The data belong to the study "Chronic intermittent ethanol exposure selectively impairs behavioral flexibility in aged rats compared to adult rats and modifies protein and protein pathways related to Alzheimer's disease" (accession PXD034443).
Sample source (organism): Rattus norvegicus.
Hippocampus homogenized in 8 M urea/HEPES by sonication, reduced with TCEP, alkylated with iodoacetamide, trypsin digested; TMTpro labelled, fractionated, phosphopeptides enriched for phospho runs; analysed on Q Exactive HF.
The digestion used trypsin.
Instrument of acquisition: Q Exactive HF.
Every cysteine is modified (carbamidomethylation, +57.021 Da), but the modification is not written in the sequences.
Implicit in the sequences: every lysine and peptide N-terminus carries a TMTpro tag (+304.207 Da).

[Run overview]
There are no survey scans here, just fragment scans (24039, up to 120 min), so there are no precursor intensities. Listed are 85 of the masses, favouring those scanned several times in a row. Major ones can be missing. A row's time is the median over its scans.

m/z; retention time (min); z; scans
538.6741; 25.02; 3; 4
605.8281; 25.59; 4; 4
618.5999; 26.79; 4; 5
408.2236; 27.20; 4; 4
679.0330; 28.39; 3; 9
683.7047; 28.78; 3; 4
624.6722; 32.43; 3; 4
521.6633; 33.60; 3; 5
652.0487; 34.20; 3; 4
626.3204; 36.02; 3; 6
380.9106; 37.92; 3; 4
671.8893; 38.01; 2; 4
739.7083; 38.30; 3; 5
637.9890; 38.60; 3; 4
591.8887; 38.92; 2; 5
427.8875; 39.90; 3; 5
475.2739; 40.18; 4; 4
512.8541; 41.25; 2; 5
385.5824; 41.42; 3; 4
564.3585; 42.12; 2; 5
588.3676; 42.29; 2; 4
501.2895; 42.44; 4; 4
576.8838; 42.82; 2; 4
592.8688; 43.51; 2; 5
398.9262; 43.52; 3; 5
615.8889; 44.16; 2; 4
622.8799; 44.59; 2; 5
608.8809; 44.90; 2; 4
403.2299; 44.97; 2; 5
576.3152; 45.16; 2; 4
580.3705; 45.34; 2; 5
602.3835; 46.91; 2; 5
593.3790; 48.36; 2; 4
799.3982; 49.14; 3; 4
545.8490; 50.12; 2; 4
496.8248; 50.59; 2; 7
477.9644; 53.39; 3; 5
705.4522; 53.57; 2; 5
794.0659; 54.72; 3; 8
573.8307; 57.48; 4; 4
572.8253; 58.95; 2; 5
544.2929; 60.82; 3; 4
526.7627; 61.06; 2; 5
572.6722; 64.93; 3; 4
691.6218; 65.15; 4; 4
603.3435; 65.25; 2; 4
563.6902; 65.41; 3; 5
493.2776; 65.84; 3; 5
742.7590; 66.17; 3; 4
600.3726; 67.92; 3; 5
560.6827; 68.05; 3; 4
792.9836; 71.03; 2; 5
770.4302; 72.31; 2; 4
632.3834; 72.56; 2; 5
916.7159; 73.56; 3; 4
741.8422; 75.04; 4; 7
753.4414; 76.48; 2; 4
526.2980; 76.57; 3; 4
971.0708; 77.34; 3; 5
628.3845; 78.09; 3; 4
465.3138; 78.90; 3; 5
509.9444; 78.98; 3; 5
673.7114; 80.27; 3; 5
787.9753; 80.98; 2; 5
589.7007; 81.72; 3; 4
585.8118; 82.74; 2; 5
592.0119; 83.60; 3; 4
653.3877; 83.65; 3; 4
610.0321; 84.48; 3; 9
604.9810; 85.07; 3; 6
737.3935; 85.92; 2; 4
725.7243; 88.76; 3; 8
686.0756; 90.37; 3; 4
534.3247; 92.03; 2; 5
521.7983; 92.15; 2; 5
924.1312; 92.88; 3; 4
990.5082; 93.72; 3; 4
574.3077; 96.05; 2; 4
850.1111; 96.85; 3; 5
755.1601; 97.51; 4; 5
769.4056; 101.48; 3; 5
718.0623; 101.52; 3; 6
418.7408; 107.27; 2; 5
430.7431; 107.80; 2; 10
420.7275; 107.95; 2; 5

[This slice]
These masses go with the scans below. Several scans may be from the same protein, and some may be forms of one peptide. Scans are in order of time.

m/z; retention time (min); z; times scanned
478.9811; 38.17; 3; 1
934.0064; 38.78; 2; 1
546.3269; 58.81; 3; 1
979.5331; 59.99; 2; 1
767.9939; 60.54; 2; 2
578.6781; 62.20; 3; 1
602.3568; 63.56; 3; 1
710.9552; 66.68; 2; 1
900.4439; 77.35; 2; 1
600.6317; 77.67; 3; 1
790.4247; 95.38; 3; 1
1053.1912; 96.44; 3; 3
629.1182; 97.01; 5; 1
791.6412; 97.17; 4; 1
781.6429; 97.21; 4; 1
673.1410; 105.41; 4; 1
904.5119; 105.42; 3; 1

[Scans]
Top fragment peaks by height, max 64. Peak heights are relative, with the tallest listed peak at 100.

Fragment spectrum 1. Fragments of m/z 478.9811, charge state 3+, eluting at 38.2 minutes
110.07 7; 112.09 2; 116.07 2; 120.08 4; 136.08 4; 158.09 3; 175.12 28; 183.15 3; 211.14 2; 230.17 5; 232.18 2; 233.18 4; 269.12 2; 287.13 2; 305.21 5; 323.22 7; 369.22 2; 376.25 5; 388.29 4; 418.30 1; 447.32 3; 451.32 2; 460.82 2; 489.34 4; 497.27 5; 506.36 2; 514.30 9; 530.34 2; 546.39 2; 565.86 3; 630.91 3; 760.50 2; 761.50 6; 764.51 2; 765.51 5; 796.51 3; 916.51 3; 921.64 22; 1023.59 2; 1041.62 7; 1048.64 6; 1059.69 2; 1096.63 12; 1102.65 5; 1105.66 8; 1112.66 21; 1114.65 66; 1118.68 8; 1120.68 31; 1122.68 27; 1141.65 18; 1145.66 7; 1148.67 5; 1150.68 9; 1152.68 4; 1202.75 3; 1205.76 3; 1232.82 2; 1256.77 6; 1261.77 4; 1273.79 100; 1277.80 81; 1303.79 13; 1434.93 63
Fragment ions: y1 +R = 175.12 | y4 +PIE = 514.30 | y6 +LK = 1059.69 | y6^2 = 530.34 | b1 +A = 376.25 | b2 +L = 489.34 | b3 +K = 921.64 | b6^2 +PIE = 630.91 | y1-17 = 158.09 | y2-17 = 287.13 | y4-17 = 497.27 | p = 1434.93 | immonium R-17 = 112.09 | whole tag = 305.21
ID: ALKPIER
Confidence: fairly confident
Other contenders: none

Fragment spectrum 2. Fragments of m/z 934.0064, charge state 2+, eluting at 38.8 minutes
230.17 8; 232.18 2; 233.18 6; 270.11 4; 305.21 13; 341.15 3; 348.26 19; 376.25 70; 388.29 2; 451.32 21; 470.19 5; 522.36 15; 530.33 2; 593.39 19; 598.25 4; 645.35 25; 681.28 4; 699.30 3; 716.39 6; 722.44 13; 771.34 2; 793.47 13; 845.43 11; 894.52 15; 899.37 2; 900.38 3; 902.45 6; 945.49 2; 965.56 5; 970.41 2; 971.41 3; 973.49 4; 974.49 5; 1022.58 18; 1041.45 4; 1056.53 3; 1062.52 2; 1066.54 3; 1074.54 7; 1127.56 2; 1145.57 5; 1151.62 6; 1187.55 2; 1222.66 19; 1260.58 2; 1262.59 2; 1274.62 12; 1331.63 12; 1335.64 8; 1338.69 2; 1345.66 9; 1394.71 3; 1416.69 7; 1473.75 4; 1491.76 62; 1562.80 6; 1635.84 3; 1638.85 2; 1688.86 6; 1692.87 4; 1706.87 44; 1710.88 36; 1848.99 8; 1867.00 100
Fragment ions: y1 +K = 451.32 | y2 +A = 522.36 | y3 +A = 593.39 | y4 +E = 722.44 | y5 +A = 793.47 | y6 +T = 894.52 | y7 +A = 965.56 | y8 +G = 1022.58 | y9 +E = 1151.62 | y10 +A = 1222.66 | y12 +GD = 1394.71 | y13 +P = 1491.76 | b1 +A = 376.25 | b3 +PG = 530.33 | b4 +D = 645.35 | b5 +A = 716.39 | b6 +E = 845.43 | b7 +G = 902.45 | b8 +A = 973.49 | b9 +T = 1074.54 | b10 +A = 1145.57 | b11 +E = 1274.62 | b12 +A = 1345.66 | b13 +A = 1416.69 | y13-18 = 1473.75 | b9-18 = 1056.53 | b10-18 = 1127.56 | a1 = 348.26 | a8 = 945.49 | p = 1867.00 | internal-PGD = 270.11 | internal-PGDA = 341.15 | internal-PGDAE = 470.19 | whole tag = 305.21 | b8 M+1 = 974.49
ID: APGDAEGATAEAAK
Confidence: confident
Other contenders: none

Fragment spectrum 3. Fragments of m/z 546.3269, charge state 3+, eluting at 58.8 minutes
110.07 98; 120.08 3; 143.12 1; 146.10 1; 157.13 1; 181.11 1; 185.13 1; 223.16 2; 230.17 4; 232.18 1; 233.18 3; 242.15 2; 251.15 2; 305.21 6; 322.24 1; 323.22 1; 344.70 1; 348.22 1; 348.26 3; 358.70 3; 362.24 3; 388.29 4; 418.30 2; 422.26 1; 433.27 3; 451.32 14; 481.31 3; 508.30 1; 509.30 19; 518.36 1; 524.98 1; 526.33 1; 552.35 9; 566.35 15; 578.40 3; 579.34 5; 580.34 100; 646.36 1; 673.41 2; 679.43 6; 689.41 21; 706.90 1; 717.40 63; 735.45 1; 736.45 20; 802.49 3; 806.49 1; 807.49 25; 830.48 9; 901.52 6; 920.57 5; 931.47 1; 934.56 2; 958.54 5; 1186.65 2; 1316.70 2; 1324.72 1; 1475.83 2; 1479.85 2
Fragment ions: y1 +K = 451.32 | y2 +D = 566.35 | y3 +L = 679.43 | y4 +G = 736.45 | y5 +A = 807.49 | y6 +L = 920.57 | b1 +G = 362.24 | b2 +F = 509.30 | b3 +A = 580.34 | b4 +H = 717.40 | b5 +L = 830.48 | b6 +A = 901.52 | b7 +G = 958.54 | b9 +LD = 1186.65 | a2 = 481.31 | a3 = 552.35 | a4 = 689.41 | a5 = 802.49 | internal-LA-28 = 157.13 | internal-LA = 185.13 | internal-HL-28 = 223.16 | internal-LAG = 242.15 | internal-HL = 251.15 | immonium H = 110.07 | immonium F = 120.08 | whole tag = 305.21
ID: GFAHLAGLDK
Confidence: confident
Other contenders: none

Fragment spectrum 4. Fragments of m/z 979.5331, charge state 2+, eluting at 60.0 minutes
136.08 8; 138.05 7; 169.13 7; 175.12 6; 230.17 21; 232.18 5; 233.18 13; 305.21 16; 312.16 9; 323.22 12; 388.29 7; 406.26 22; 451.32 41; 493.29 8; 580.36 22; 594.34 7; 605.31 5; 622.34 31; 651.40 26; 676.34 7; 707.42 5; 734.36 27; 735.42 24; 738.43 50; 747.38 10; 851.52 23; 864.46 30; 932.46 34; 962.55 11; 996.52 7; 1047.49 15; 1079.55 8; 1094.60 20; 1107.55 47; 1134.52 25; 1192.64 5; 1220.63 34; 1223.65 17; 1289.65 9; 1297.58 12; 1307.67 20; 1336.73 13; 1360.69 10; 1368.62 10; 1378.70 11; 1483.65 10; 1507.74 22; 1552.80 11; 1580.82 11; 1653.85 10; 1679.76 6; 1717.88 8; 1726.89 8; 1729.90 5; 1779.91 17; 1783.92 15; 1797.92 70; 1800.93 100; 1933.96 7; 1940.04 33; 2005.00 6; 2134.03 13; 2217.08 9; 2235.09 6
Fragment ions: y1 +K = 451.32 | y2 +E = 580.36 | y3 +A = 651.40 | y4 +S = 738.43 | y5 +L = 851.52 | y7 +DQ = 1094.60 | y8 +E = 1223.65 | y9 +L = 1336.73 | y11 +SE = 1552.80 | b1 +T = 406.26 | b2 +S = 493.29 | b3 +E = 622.34 | b4 +L = 735.42 | b5 +E = 864.46 | b7 +DQ = 1107.55 | b8 +L = 1220.63 | b9 +S = 1307.67 | b10 +A = 1378.70 | b11 +E = 1507.74 | y6-17 = 962.55 | b9-18 = 1289.65 | b10-18 = 1360.69 | a3 = 594.34 | a4 = 707.42 | a7 = 1079.55 | a8 = 1192.64 | whole tag = 305.21
ID: TSELEDQLSAEK
Confidence: confident
Other contenders: none

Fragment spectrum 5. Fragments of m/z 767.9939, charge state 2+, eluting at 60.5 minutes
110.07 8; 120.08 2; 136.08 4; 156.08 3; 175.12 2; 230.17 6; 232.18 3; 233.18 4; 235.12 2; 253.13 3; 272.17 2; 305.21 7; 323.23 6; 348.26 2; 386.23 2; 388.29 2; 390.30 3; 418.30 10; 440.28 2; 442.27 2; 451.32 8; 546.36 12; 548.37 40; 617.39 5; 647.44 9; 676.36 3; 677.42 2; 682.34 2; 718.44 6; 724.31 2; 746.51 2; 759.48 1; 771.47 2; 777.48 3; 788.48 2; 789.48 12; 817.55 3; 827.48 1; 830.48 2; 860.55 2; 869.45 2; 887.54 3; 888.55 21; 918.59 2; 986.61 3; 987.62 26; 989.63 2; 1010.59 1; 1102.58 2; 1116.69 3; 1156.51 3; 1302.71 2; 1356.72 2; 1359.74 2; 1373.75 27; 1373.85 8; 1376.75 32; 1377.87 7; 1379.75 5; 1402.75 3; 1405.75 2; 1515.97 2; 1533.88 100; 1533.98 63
Fragment ions: y1 +K = 451.32 | y2 +P = 548.37 | y3 +V = 647.44 | y4 +V = 746.51 | y5 +A = 817.55 | y6 +T = 918.59 | y7 +A = 989.63 | b1 +L = 418.30 | b2 +Q = 546.36 | b3 +A = 617.39 | b4 +T = 718.44 | b5 +A = 789.48 | b6 +V = 888.55 | b7 +V = 987.62 | b5-18 = 771.47 | a1 = 390.30 | a6 = 860.55 | p-17^2 = 759.48 | whole tag = 305.21
ID: LQATAVVPK
Confidence: confident
Other contenders: none

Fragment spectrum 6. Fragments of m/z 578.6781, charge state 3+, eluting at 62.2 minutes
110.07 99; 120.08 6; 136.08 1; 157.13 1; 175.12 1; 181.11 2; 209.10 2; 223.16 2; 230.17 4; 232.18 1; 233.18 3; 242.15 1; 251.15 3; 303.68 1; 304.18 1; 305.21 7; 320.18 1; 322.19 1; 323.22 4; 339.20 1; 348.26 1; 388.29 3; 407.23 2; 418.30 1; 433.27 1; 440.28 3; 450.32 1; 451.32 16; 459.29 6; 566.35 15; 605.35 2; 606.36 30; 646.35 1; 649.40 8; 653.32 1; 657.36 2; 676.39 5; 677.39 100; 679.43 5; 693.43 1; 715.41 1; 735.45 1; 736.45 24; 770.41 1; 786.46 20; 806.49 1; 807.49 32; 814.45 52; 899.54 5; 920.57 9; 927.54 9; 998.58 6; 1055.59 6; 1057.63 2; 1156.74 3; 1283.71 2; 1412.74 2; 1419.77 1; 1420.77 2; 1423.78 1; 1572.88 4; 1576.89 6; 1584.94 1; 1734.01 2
Relative to scan 3, the neutral mass is about 97.05 Da heavier. Shared peaks include scan 3's y1, y2, y3, y4, y5 and y6. Shifted by that mass: that scan's b1 to 459.29 (b2 here), b2 to 606.36 (b3 here), b3 to 677.39 (b4 here), b4 to 814.45 (b5 here), b5 to 927.54 (b6 here).
Fragment ions: y1 +K = 451.32 | y2 +D = 566.35 | y3 +L = 679.43 | y4 +G = 736.45 | y5 +A = 807.49 | y6 +L = 920.57 | y7 +H = 1057.63 | b2 +PG = 459.29 | b3 +F = 606.36 | b4 +A = 677.39 | b5 +H = 814.45 | b6 +L = 927.54 | b7 +A = 998.58 | b8 +G = 1055.59 | b10 +LD = 1283.71 | a4 = 649.40 | a5 = 786.46 | a6 = 899.54 | p = 1734.01 | internal-AH-28 = 181.11 | internal-AH = 209.10 | internal-HL-28 = 223.16 | internal-LAG = 242.15 | internal-HL = 251.15 | internal-AHL = 322.19 | immonium H = 110.07 | immonium F = 120.08 | whole tag = 305.21
ID: PGFAHLAGLDK
Confidence: confident
Other contenders: none

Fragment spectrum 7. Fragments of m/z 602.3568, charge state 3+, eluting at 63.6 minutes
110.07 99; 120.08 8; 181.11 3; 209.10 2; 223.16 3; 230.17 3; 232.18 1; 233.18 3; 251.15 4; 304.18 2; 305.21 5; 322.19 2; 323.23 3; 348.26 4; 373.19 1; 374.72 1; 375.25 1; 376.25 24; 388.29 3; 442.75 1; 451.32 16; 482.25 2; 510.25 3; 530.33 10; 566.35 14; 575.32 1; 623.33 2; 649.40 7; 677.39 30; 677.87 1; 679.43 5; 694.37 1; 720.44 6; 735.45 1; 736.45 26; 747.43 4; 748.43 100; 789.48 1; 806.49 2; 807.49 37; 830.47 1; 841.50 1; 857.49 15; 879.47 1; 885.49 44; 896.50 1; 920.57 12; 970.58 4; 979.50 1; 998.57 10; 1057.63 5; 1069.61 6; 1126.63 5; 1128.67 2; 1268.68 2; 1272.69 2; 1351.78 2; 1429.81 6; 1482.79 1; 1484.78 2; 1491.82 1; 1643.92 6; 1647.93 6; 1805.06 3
Against scan 6, the neutral mass is about 71.04 Da heavier. Recurring here: that scan's y1, y2, y3, y4, y5, y6 and y7. Shifted by that mass: that scan's b2 to 530.33 (b3 here), b3 to 677.39 (b4 here), b4 to 748.43 (b5 here), b5 to 885.49 (b6 here), b6 to 998.57 (b7 here).
Fragment ions: y1 +K = 451.32 | y2 +D = 566.35 | y3 +L = 679.43 | y4 +G = 736.45 | y5 +A = 807.49 | y6 +L = 920.57 | y7 +H = 1057.63 | y8 +A = 1128.67 | y11 +PGF = 1429.81 | b1 +A = 376.25 | b3 +PG = 530.33 | b4 +F = 677.39 | b5 +A = 748.43 | b6 +H = 885.49 | b7 +L = 998.57 | b8 +A = 1069.61 | b9 +G = 1126.63 | b11^2 +LD = 677.87 | y5-18 = 789.48 | a1 = 348.26 | a4 = 649.40 | a5 = 720.44 | a6 = 857.49 | a7 = 970.58 | p = 1805.06 | internal-AH-28 = 181.11 | internal-AH = 209.10 | internal-HL-28 = 223.16 | internal-HL = 251.15 | internal-AHL = 322.19 | internal-PGFA = 373.19 | internal-PGFAH = 510.25 | internal-PGFAHL = 623.33 | immonium H = 110.07 | immonium F = 120.08 | whole tag = 305.21
ID: APGFAHLAGLDK
Confidence: confident
Other contenders: none

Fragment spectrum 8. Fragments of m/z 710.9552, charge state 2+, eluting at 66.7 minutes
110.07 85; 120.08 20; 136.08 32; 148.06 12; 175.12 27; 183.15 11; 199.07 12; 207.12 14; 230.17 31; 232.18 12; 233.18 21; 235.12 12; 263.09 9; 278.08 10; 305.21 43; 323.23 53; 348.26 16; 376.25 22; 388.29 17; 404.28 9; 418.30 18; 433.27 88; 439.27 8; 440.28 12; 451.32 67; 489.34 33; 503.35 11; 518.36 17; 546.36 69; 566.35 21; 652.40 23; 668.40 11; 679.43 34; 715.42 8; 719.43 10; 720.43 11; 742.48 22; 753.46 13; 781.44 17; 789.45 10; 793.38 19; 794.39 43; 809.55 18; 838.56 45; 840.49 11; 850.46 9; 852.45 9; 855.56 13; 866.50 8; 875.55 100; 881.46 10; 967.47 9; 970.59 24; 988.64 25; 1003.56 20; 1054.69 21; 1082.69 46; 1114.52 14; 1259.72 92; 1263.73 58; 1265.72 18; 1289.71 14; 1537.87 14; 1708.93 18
Fragment ions: y1 +K = 451.32 | y2 +D = 566.35 | y3 +L = 679.43 | y5 +PV = 875.55 | y6 +L = 988.64 | b1 +Q = 433.27 | b2 +L = 546.36 | b4 +PV = 742.48 | b5 +L = 855.56 | b6 +D = 970.59 | a2 = 518.36 | whole tag = 305.21
ID: QLPVLDK
Confidence: confident
Other contenders: none

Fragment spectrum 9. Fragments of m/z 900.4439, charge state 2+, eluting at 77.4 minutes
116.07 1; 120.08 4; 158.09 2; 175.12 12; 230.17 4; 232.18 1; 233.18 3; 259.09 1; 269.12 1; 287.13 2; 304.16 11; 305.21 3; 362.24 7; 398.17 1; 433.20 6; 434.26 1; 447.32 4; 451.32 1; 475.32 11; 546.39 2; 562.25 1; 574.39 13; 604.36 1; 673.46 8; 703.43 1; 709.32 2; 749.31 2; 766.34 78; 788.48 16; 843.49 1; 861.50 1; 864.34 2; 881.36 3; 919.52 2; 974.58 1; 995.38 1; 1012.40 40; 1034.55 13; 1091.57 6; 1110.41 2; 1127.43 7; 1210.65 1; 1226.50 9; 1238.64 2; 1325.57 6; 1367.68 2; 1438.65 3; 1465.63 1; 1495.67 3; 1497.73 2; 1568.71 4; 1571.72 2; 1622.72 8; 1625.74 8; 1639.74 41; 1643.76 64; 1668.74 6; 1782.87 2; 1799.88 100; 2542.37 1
Fragment ions: y1 +R = 175.12 | y2 +E = 304.16 | y3 +E = 433.20 | y4 +E = 562.25 | y5 +F = 709.32 | y6 +G = 766.34 | y7 +D = 881.36 | y8 +M = 1012.40 | y9 +D = 1127.43 | y10 +V = 1226.50 | y11 +V = 1325.57 | y12 +L = 1438.65 | b1 +G = 362.24 | b2 +L = 475.32 | b3 +V = 574.39 | b4 +V = 673.46 | b5 +D = 788.48 | b6 +M = 919.52 | b7 +D = 1034.55 | b8 +G = 1091.57 | b9 +F = 1238.64 | b10 +E = 1367.68 | y1-17 = 158.09 | y2-17 = 287.13 | y6-17 = 749.31 | y7-17 = 864.34 | y8-17 = 995.38 | y9-17 = 1110.41 | a2 = 447.32 | a3 = 546.39 | a9 = 1210.65 | p = 1799.88 | internal-EE = 259.09 | immonium F = 120.08 | whole tag = 305.21
ID: GLVVDMDGFEEER
Confidence: confident
Other contenders: none

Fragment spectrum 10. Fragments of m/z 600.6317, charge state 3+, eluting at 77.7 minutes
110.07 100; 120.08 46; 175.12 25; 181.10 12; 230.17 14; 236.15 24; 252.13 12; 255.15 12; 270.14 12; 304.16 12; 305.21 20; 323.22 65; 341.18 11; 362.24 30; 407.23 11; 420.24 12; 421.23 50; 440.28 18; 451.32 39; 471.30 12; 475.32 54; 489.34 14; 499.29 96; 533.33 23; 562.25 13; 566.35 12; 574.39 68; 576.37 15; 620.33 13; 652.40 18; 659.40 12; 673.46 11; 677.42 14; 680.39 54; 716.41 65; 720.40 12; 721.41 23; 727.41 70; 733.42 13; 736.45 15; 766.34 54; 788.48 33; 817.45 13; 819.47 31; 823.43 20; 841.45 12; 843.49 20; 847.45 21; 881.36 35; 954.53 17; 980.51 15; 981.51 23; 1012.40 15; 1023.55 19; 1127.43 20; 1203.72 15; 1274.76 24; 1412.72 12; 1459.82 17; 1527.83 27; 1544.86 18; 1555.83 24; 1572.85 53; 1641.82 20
The same neutral mass as scan 9, at another charge and at about the same time. The peaks in common include that scan's b5, y1, y2, y4, y6, y7, y8 and y9.
Fragment ions: y1 +R = 175.12 | y2 +E = 304.16 | y4 +EE = 562.25 | y6 +GF = 766.34 | y7 +D = 881.36 | y8 +M = 1012.40 | y9 +D = 1127.43 | b1 +G = 362.24 | b2 +L = 475.32 | b3 +V = 574.39 | b4 +V = 673.46 | b5 +D = 788.48 | immonium F = 120.08 | whole tag = 305.21
ID: GLVVDMDGFEEER
Confidence: confident
Other contenders: none
Looks chimeric with: DLFHCVSFTIPR [z=3] - b2 = 533.33 | b3 = 680.39 | y6 = 720.40 | b4 = 817.45 | y7 = 819.47

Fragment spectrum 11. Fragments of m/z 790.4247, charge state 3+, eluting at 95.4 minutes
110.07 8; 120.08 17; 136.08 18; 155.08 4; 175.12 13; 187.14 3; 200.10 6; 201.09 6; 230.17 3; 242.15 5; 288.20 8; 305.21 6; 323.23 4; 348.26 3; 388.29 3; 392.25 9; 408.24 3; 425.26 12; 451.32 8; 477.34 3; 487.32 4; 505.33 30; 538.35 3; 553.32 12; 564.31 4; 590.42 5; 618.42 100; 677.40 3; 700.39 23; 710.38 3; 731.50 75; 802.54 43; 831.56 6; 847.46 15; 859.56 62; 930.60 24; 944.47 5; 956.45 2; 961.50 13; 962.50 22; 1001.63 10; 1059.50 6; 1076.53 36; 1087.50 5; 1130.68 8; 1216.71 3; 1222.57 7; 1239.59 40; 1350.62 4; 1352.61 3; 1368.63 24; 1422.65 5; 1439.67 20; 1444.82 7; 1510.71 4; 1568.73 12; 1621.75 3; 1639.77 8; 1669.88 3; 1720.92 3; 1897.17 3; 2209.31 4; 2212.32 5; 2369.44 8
Fragment ions: y1 +R = 175.12 | y2 +L = 288.20 | y3 +H = 425.26 | y4 +Q = 553.32 | y5 +F = 700.39 | y6 +F = 847.46 | y7 +N = 961.50 | y8 +D = 1076.53 | y9 +Y = 1239.59 | y10 +E = 1368.63 | y11 +A = 1439.67 | y12 +A = 1510.71 | b1 +S = 392.25 | b2 +L = 505.33 | b3 +L = 618.42 | b4 +L = 731.50 | b5 +A = 802.54 | b6 +G = 859.56 | b7 +A = 930.60 | b8 +A = 1001.63 | b9 +E = 1130.68 | b13 = 1669.88 | y3-17 = 408.24 | y7-17 = 944.47 | y8-17 = 1059.50 | y9-17 = 1222.57 | y10-18 = 1350.62 | y11-17 = 1422.65 | y14-17 = 1621.75 | b2-18 = 487.32 | a2 = 477.34 | a3 = 590.42 | a6 = 831.56 | internal-AGA = 200.10 | internal-AE = 201.09 | internal-LAG = 242.15 | immonium H = 110.07 | immonium F = 120.08 | immonium Y = 136.08 | whole tag = 305.21
ID: SLLLAGAAEYDNFFQHLR
Confidence: confident
Other contenders: none

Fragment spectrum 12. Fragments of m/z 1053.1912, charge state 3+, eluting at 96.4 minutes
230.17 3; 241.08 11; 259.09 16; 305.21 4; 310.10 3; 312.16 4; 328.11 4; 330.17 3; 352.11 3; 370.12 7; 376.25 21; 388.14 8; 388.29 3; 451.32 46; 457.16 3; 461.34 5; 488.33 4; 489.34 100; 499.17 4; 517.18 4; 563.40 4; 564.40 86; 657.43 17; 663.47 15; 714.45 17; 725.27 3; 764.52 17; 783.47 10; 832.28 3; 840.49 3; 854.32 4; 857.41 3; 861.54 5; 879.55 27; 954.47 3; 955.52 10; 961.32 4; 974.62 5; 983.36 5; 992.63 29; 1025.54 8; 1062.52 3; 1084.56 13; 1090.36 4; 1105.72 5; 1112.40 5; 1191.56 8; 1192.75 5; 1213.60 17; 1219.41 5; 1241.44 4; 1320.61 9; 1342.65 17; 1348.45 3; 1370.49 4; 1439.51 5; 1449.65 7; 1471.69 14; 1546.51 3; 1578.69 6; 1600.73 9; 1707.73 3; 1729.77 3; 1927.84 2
Fragment ions: no assignments
ID: no peptide assigned

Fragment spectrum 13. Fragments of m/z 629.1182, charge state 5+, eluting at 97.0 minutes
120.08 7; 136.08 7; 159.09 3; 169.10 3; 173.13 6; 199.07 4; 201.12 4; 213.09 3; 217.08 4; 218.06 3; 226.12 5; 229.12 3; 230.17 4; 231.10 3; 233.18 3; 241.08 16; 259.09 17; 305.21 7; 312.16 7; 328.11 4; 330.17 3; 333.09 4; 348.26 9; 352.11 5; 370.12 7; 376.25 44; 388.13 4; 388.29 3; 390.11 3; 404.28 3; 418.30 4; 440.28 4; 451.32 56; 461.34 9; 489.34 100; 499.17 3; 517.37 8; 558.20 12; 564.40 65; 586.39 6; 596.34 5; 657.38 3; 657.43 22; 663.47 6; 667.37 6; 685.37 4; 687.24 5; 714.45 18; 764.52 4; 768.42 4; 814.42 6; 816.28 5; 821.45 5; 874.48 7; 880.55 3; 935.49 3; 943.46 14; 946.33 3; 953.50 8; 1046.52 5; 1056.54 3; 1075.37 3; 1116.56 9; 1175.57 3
Fragment ions: y1 +K = 451.32 | y2 +L = 564.40 | y3 +V = 663.47 | y4 +T = 764.52 | b1 +A = 376.25 | b2 +I = 489.34 | b3 +P = 586.39 | b4 +A = 657.43 | b5 +G = 714.45 | b6 +C = 874.48 | b8 +GD = 1046.52 | b9 +E = 1175.57 | a1 = 348.26 | a2 = 461.34 | internal-PA = 169.10 | internal-SI-28 = 173.13 | internal-ES-18 = 199.07 | internal-SI = 201.12 | internal-ES = 217.08 | internal-GC = 218.06 | internal-PAG = 226.12 | internal-LD = 229.12 | internal-EE-28 = 231.10 | internal-EE-18 = 241.08 | internal-EE = 259.09 | internal-ESI-18 = 312.16 | internal-ESI = 330.17 | internal-CGD = 333.09 | internal-EEE-18 = 370.12 | internal-EEE = 388.13 | internal-GCGD = 390.11 | internal-PAGCGD = 558.20 | whole tag = 305.21
ID: AIPAGCGDEEEEEEESILDTVLK
Confidence: confident
Other contenders: none

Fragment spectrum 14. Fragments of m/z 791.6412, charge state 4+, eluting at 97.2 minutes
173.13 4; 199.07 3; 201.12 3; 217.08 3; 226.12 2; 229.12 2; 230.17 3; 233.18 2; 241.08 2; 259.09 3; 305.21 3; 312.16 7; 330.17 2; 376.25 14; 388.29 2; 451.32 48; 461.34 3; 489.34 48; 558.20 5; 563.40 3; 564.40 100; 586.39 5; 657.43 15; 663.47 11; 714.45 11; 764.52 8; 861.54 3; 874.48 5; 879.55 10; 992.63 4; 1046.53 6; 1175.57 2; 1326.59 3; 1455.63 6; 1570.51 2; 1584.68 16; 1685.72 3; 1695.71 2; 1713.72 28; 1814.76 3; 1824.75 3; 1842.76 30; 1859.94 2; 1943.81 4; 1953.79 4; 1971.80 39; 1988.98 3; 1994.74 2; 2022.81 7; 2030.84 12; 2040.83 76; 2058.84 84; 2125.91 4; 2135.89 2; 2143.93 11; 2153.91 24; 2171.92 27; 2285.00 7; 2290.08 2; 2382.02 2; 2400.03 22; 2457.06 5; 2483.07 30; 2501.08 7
Relative to scan 13, the neutral mass is about 21.98 Da heavier. Shared peaks include scan 13's b5, b6, b8, b9, y1, y2, y3 and y4.
Fragment ions: y1 +K = 451.32 | y2 +L = 564.40 | y3 +V = 663.47 | y4 +T = 764.52 | y5 +D = 879.55 | y6 +L = 992.63 | y13 = 1859.94 | y14 +E = 1988.98 | y17 +GDE = 2290.08 | b1 +A = 376.25 | b2 +I = 489.34 | b3 +P = 586.39 | b4 +A = 657.43 | b5 +G = 714.45 | b6 +C = 874.48 | b8 +GD = 1046.53 | b9 +E = 1175.57 | b11 +EE[+21.9819] = 1455.63 | b12 +E = 1584.68 | b13 +E = 1713.72 | b14 +E = 1842.76 | b15 +E = 1971.80 | b16 +S = 2058.84 | b17 +I = 2171.92 | b18 +L = 2285.00 | b19 +D = 2400.03 | b20 +T = 2501.08 | y5-18 = 861.54 | b13-18 = 1695.71 | b14-18 = 1824.75 | b15-18 = 1953.79 | b16-18 = 2040.83 | b17-18 = 2153.91 | b19-18 = 2382.02 | b20-18 = 2483.07 | a2 = 461.34 | a13 = 1685.72 | a14 = 1814.76 | a15 = 1943.81 | a16 = 2030.84 | a17 = 2143.93 | internal-SI-28 = 173.13 | internal-ES-18 = 199.07 | internal-SI = 201.12 | internal-ES = 217.08 | internal-PAG = 226.12 | internal-LD = 229.12 | internal-EE-18 = 241.08 | internal-EE = 259.09 | internal-ESI-18 = 312.16 | internal-ESI = 330.17 | internal-PAGCGD = 558.20 | whole tag = 305.21
ID: AIPAGCGDEEEEEEESILDTVLK with a sodium ion in place of a proton (+21.982 Da) (unlocalised)
Confidence: fairly confident
Other contenders: none

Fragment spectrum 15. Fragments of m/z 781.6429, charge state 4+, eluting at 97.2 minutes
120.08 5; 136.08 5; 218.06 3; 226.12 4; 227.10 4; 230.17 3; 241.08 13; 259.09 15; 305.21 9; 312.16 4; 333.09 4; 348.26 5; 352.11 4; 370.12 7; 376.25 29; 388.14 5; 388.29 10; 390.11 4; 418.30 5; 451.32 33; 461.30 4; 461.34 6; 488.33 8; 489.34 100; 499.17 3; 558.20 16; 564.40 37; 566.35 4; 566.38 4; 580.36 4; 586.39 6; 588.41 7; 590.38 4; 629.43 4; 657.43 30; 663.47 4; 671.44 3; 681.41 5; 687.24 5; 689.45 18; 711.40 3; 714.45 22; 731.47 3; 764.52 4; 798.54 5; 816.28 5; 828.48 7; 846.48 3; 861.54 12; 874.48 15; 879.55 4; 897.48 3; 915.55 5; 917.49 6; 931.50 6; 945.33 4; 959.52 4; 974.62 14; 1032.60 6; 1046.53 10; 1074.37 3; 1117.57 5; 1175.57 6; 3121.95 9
Relative to scan 13, the neutral mass is about 18.01 Da lighter. Recurring here: that scan's b5, b6, b8, b9, y1, y2, y3 and y4.
Fragment ions: y1 +K = 451.32 | y2 +L = 564.40 | y3 +V = 663.47 | y4 +T = 764.52 | y5 +D[-18.0106] = 861.54 | y6 +L = 974.62 | b1 +A = 376.25 | b2 +I = 489.34 | b3 +P = 586.39 | b4 +A = 657.43 | b5 +G = 714.45 | b6 +C = 874.48 | b7 +G = 931.50 | b8 +D = 1046.53 | b9 +E = 1175.57 | a1 = 348.26 | a2 = 461.34 | a4 = 629.43 | a6 = 846.48 | internal-GC = 218.06 | internal-PAG = 226.12 | internal-EE-18 = 241.08 | internal-EE = 259.09 | internal-LD[-18.0106]T = 312.16 | internal-CGD = 333.09 | internal-EEE-18 = 370.12 | internal-EEE = 388.14 | internal-GCGD = 390.11 | internal-PAGCGD = 558.20 | whole tag = 305.21
ID: AIPAGCGDEEEEEEESILD[-18.0106]TVLK
Confidence: tentative
Other contenders: AIPAGCGDEEEEEEES[-18.0106]ILDTVLK, doubtful
Localization is not certain.

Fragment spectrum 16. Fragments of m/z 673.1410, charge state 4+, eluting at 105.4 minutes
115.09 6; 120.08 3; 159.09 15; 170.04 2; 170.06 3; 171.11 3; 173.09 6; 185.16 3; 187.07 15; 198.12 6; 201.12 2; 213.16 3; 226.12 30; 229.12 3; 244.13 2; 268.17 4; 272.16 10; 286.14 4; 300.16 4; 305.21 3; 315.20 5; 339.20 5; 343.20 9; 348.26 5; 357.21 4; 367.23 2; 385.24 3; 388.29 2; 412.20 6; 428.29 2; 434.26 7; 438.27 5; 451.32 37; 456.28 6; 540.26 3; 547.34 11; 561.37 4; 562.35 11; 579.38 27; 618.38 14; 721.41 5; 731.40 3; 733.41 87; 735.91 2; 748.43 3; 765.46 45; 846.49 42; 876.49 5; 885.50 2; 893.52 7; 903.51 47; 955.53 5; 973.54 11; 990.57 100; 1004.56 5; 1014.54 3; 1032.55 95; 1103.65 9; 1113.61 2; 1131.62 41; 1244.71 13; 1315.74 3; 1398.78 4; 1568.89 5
Fragment ions: y1 +K = 451.32 | y2 +Q = 579.38 | y3 +W = 765.46 | y4 +Q = 893.52 | y5 +P = 990.57 | y6 +I = 1103.65 | b1 +E = 434.26 | b2 +I = 547.34 | b3 +A = 618.38 | b4 +D = 733.41 | b5 +L = 846.49 | b6 +G = 903.51 | b7 +E = 1032.55 | b8 +V = 1131.62 | b9 +L = 1244.71 | b10 +A = 1315.74 | y2-18 = 561.37 | y2-17 = 562.35 | y3-17 = 748.43 | y4-17 = 876.49 | y5-17 = 973.54 | b6-18 = 885.50 | b7-18 = 1014.54 | b8-18 = 1113.61 | b11-18 = 1398.78 | b13-18 = 1568.89 | a7 = 1004.56 | internal-LG = 171.11 | internal-AT = 173.09 | internal-VL-28 = 185.16 | internal-AD = 187.07 | internal-PQ-28 = 198.12 | internal-DL-28 = 201.12 | internal-VL = 213.16 | internal-PQ = 226.12 | internal-DL = 229.12 | internal-ATA = 244.13 | internal-TAV = 272.16 | internal-DLG = 286.14 | internal-IAD = 300.16 | internal-IPQ = 339.20 | internal-ATAV = 343.20 | internal-LATA = 357.21 | internal-VLAT = 385.24 | internal-PQW = 412.20 | internal-VIPQ = 438.27 | internal-PQWQ = 540.26 | immonium W = 159.09 | whole tag = 305.21
ID: EIADLGEVLATAVIPQWQK
Confidence: confident
Other contenders: none

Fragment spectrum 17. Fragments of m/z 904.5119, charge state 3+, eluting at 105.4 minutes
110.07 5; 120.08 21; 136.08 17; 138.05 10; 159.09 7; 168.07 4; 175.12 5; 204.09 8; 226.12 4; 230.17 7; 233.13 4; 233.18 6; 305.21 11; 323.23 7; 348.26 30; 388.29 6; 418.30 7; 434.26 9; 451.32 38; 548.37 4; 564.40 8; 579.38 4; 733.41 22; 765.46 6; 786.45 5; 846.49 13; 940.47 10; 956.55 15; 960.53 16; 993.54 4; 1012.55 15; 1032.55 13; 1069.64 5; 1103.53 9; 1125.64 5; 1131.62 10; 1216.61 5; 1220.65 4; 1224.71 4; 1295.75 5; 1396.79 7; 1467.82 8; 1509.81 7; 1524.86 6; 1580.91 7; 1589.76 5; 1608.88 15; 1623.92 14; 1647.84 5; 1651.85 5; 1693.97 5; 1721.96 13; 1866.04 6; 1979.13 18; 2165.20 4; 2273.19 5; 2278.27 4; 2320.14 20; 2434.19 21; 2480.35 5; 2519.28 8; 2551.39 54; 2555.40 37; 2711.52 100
Fragment ions: no assignments
ID: unidentified

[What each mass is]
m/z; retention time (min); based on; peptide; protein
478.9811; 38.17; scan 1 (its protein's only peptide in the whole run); ALKPIER; Ncoa7 (rests on one peptide)
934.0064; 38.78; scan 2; APGDAEGATAEAAK; Cttnbp2
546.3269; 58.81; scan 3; GFAHLAGLDK; Ndufs2
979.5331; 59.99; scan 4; TSELEDQLSAEK; Cttnbp2
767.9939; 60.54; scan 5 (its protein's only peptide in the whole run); LQATAVVPK; Apbb1 (rests on one peptide)
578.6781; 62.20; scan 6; PGFAHLAGLDK; Ndufs2
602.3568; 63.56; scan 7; APGFAHLAGLDK; Ndufs2
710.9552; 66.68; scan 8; QLPVLDK; Map1lc3b (or a close relative)
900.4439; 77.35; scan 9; GLVVDMDGFEEER; Aars1
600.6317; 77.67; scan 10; GLVVDMDGFEEER; Aars1
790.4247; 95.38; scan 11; SLLLAGAAEYDNFFQHLR; Clasp1
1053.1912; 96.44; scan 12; unknown; -
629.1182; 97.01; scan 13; AIPAGCGDEEEEEEESILDTVLK; Cplx2
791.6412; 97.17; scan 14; AIPAGCGDEEEEEEESILDTVLK, carrying a sodium ion in place of a proton (+21.982 Da) at an undetermined site; Cplx2
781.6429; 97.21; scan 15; AIPAGCGDEEEEEEESILD[-18.0106]TVLK (uncertain); Cplx2, if the peptide is right
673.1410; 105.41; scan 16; EIADLGEVLATAVIPQWQK; Aars1
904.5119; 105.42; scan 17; unknown; -

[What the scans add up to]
- Scans 2 and 4: 2 peptides of Cortactin-binding protein 2 (Cttnbp2, Q2IBD4). These scans cover residues 15-28 and 205-216 of its 1649 residues.
- Scans 3, 6 and 7: 3 peptides of NADH dehydrogenase [ubiquinone] iron-sulfur protein 2, mitochondrial (Ndufs2, Q641Y2). These scans cover residues 426-437 of its 463 residues.
- Scans 9, 10 and 16: 2 peptides of Alanine--tRNA ligase, cytoplasmic (Aars1, P50475). These scans cover residues 433-445 and 794-812 of its 968 residues.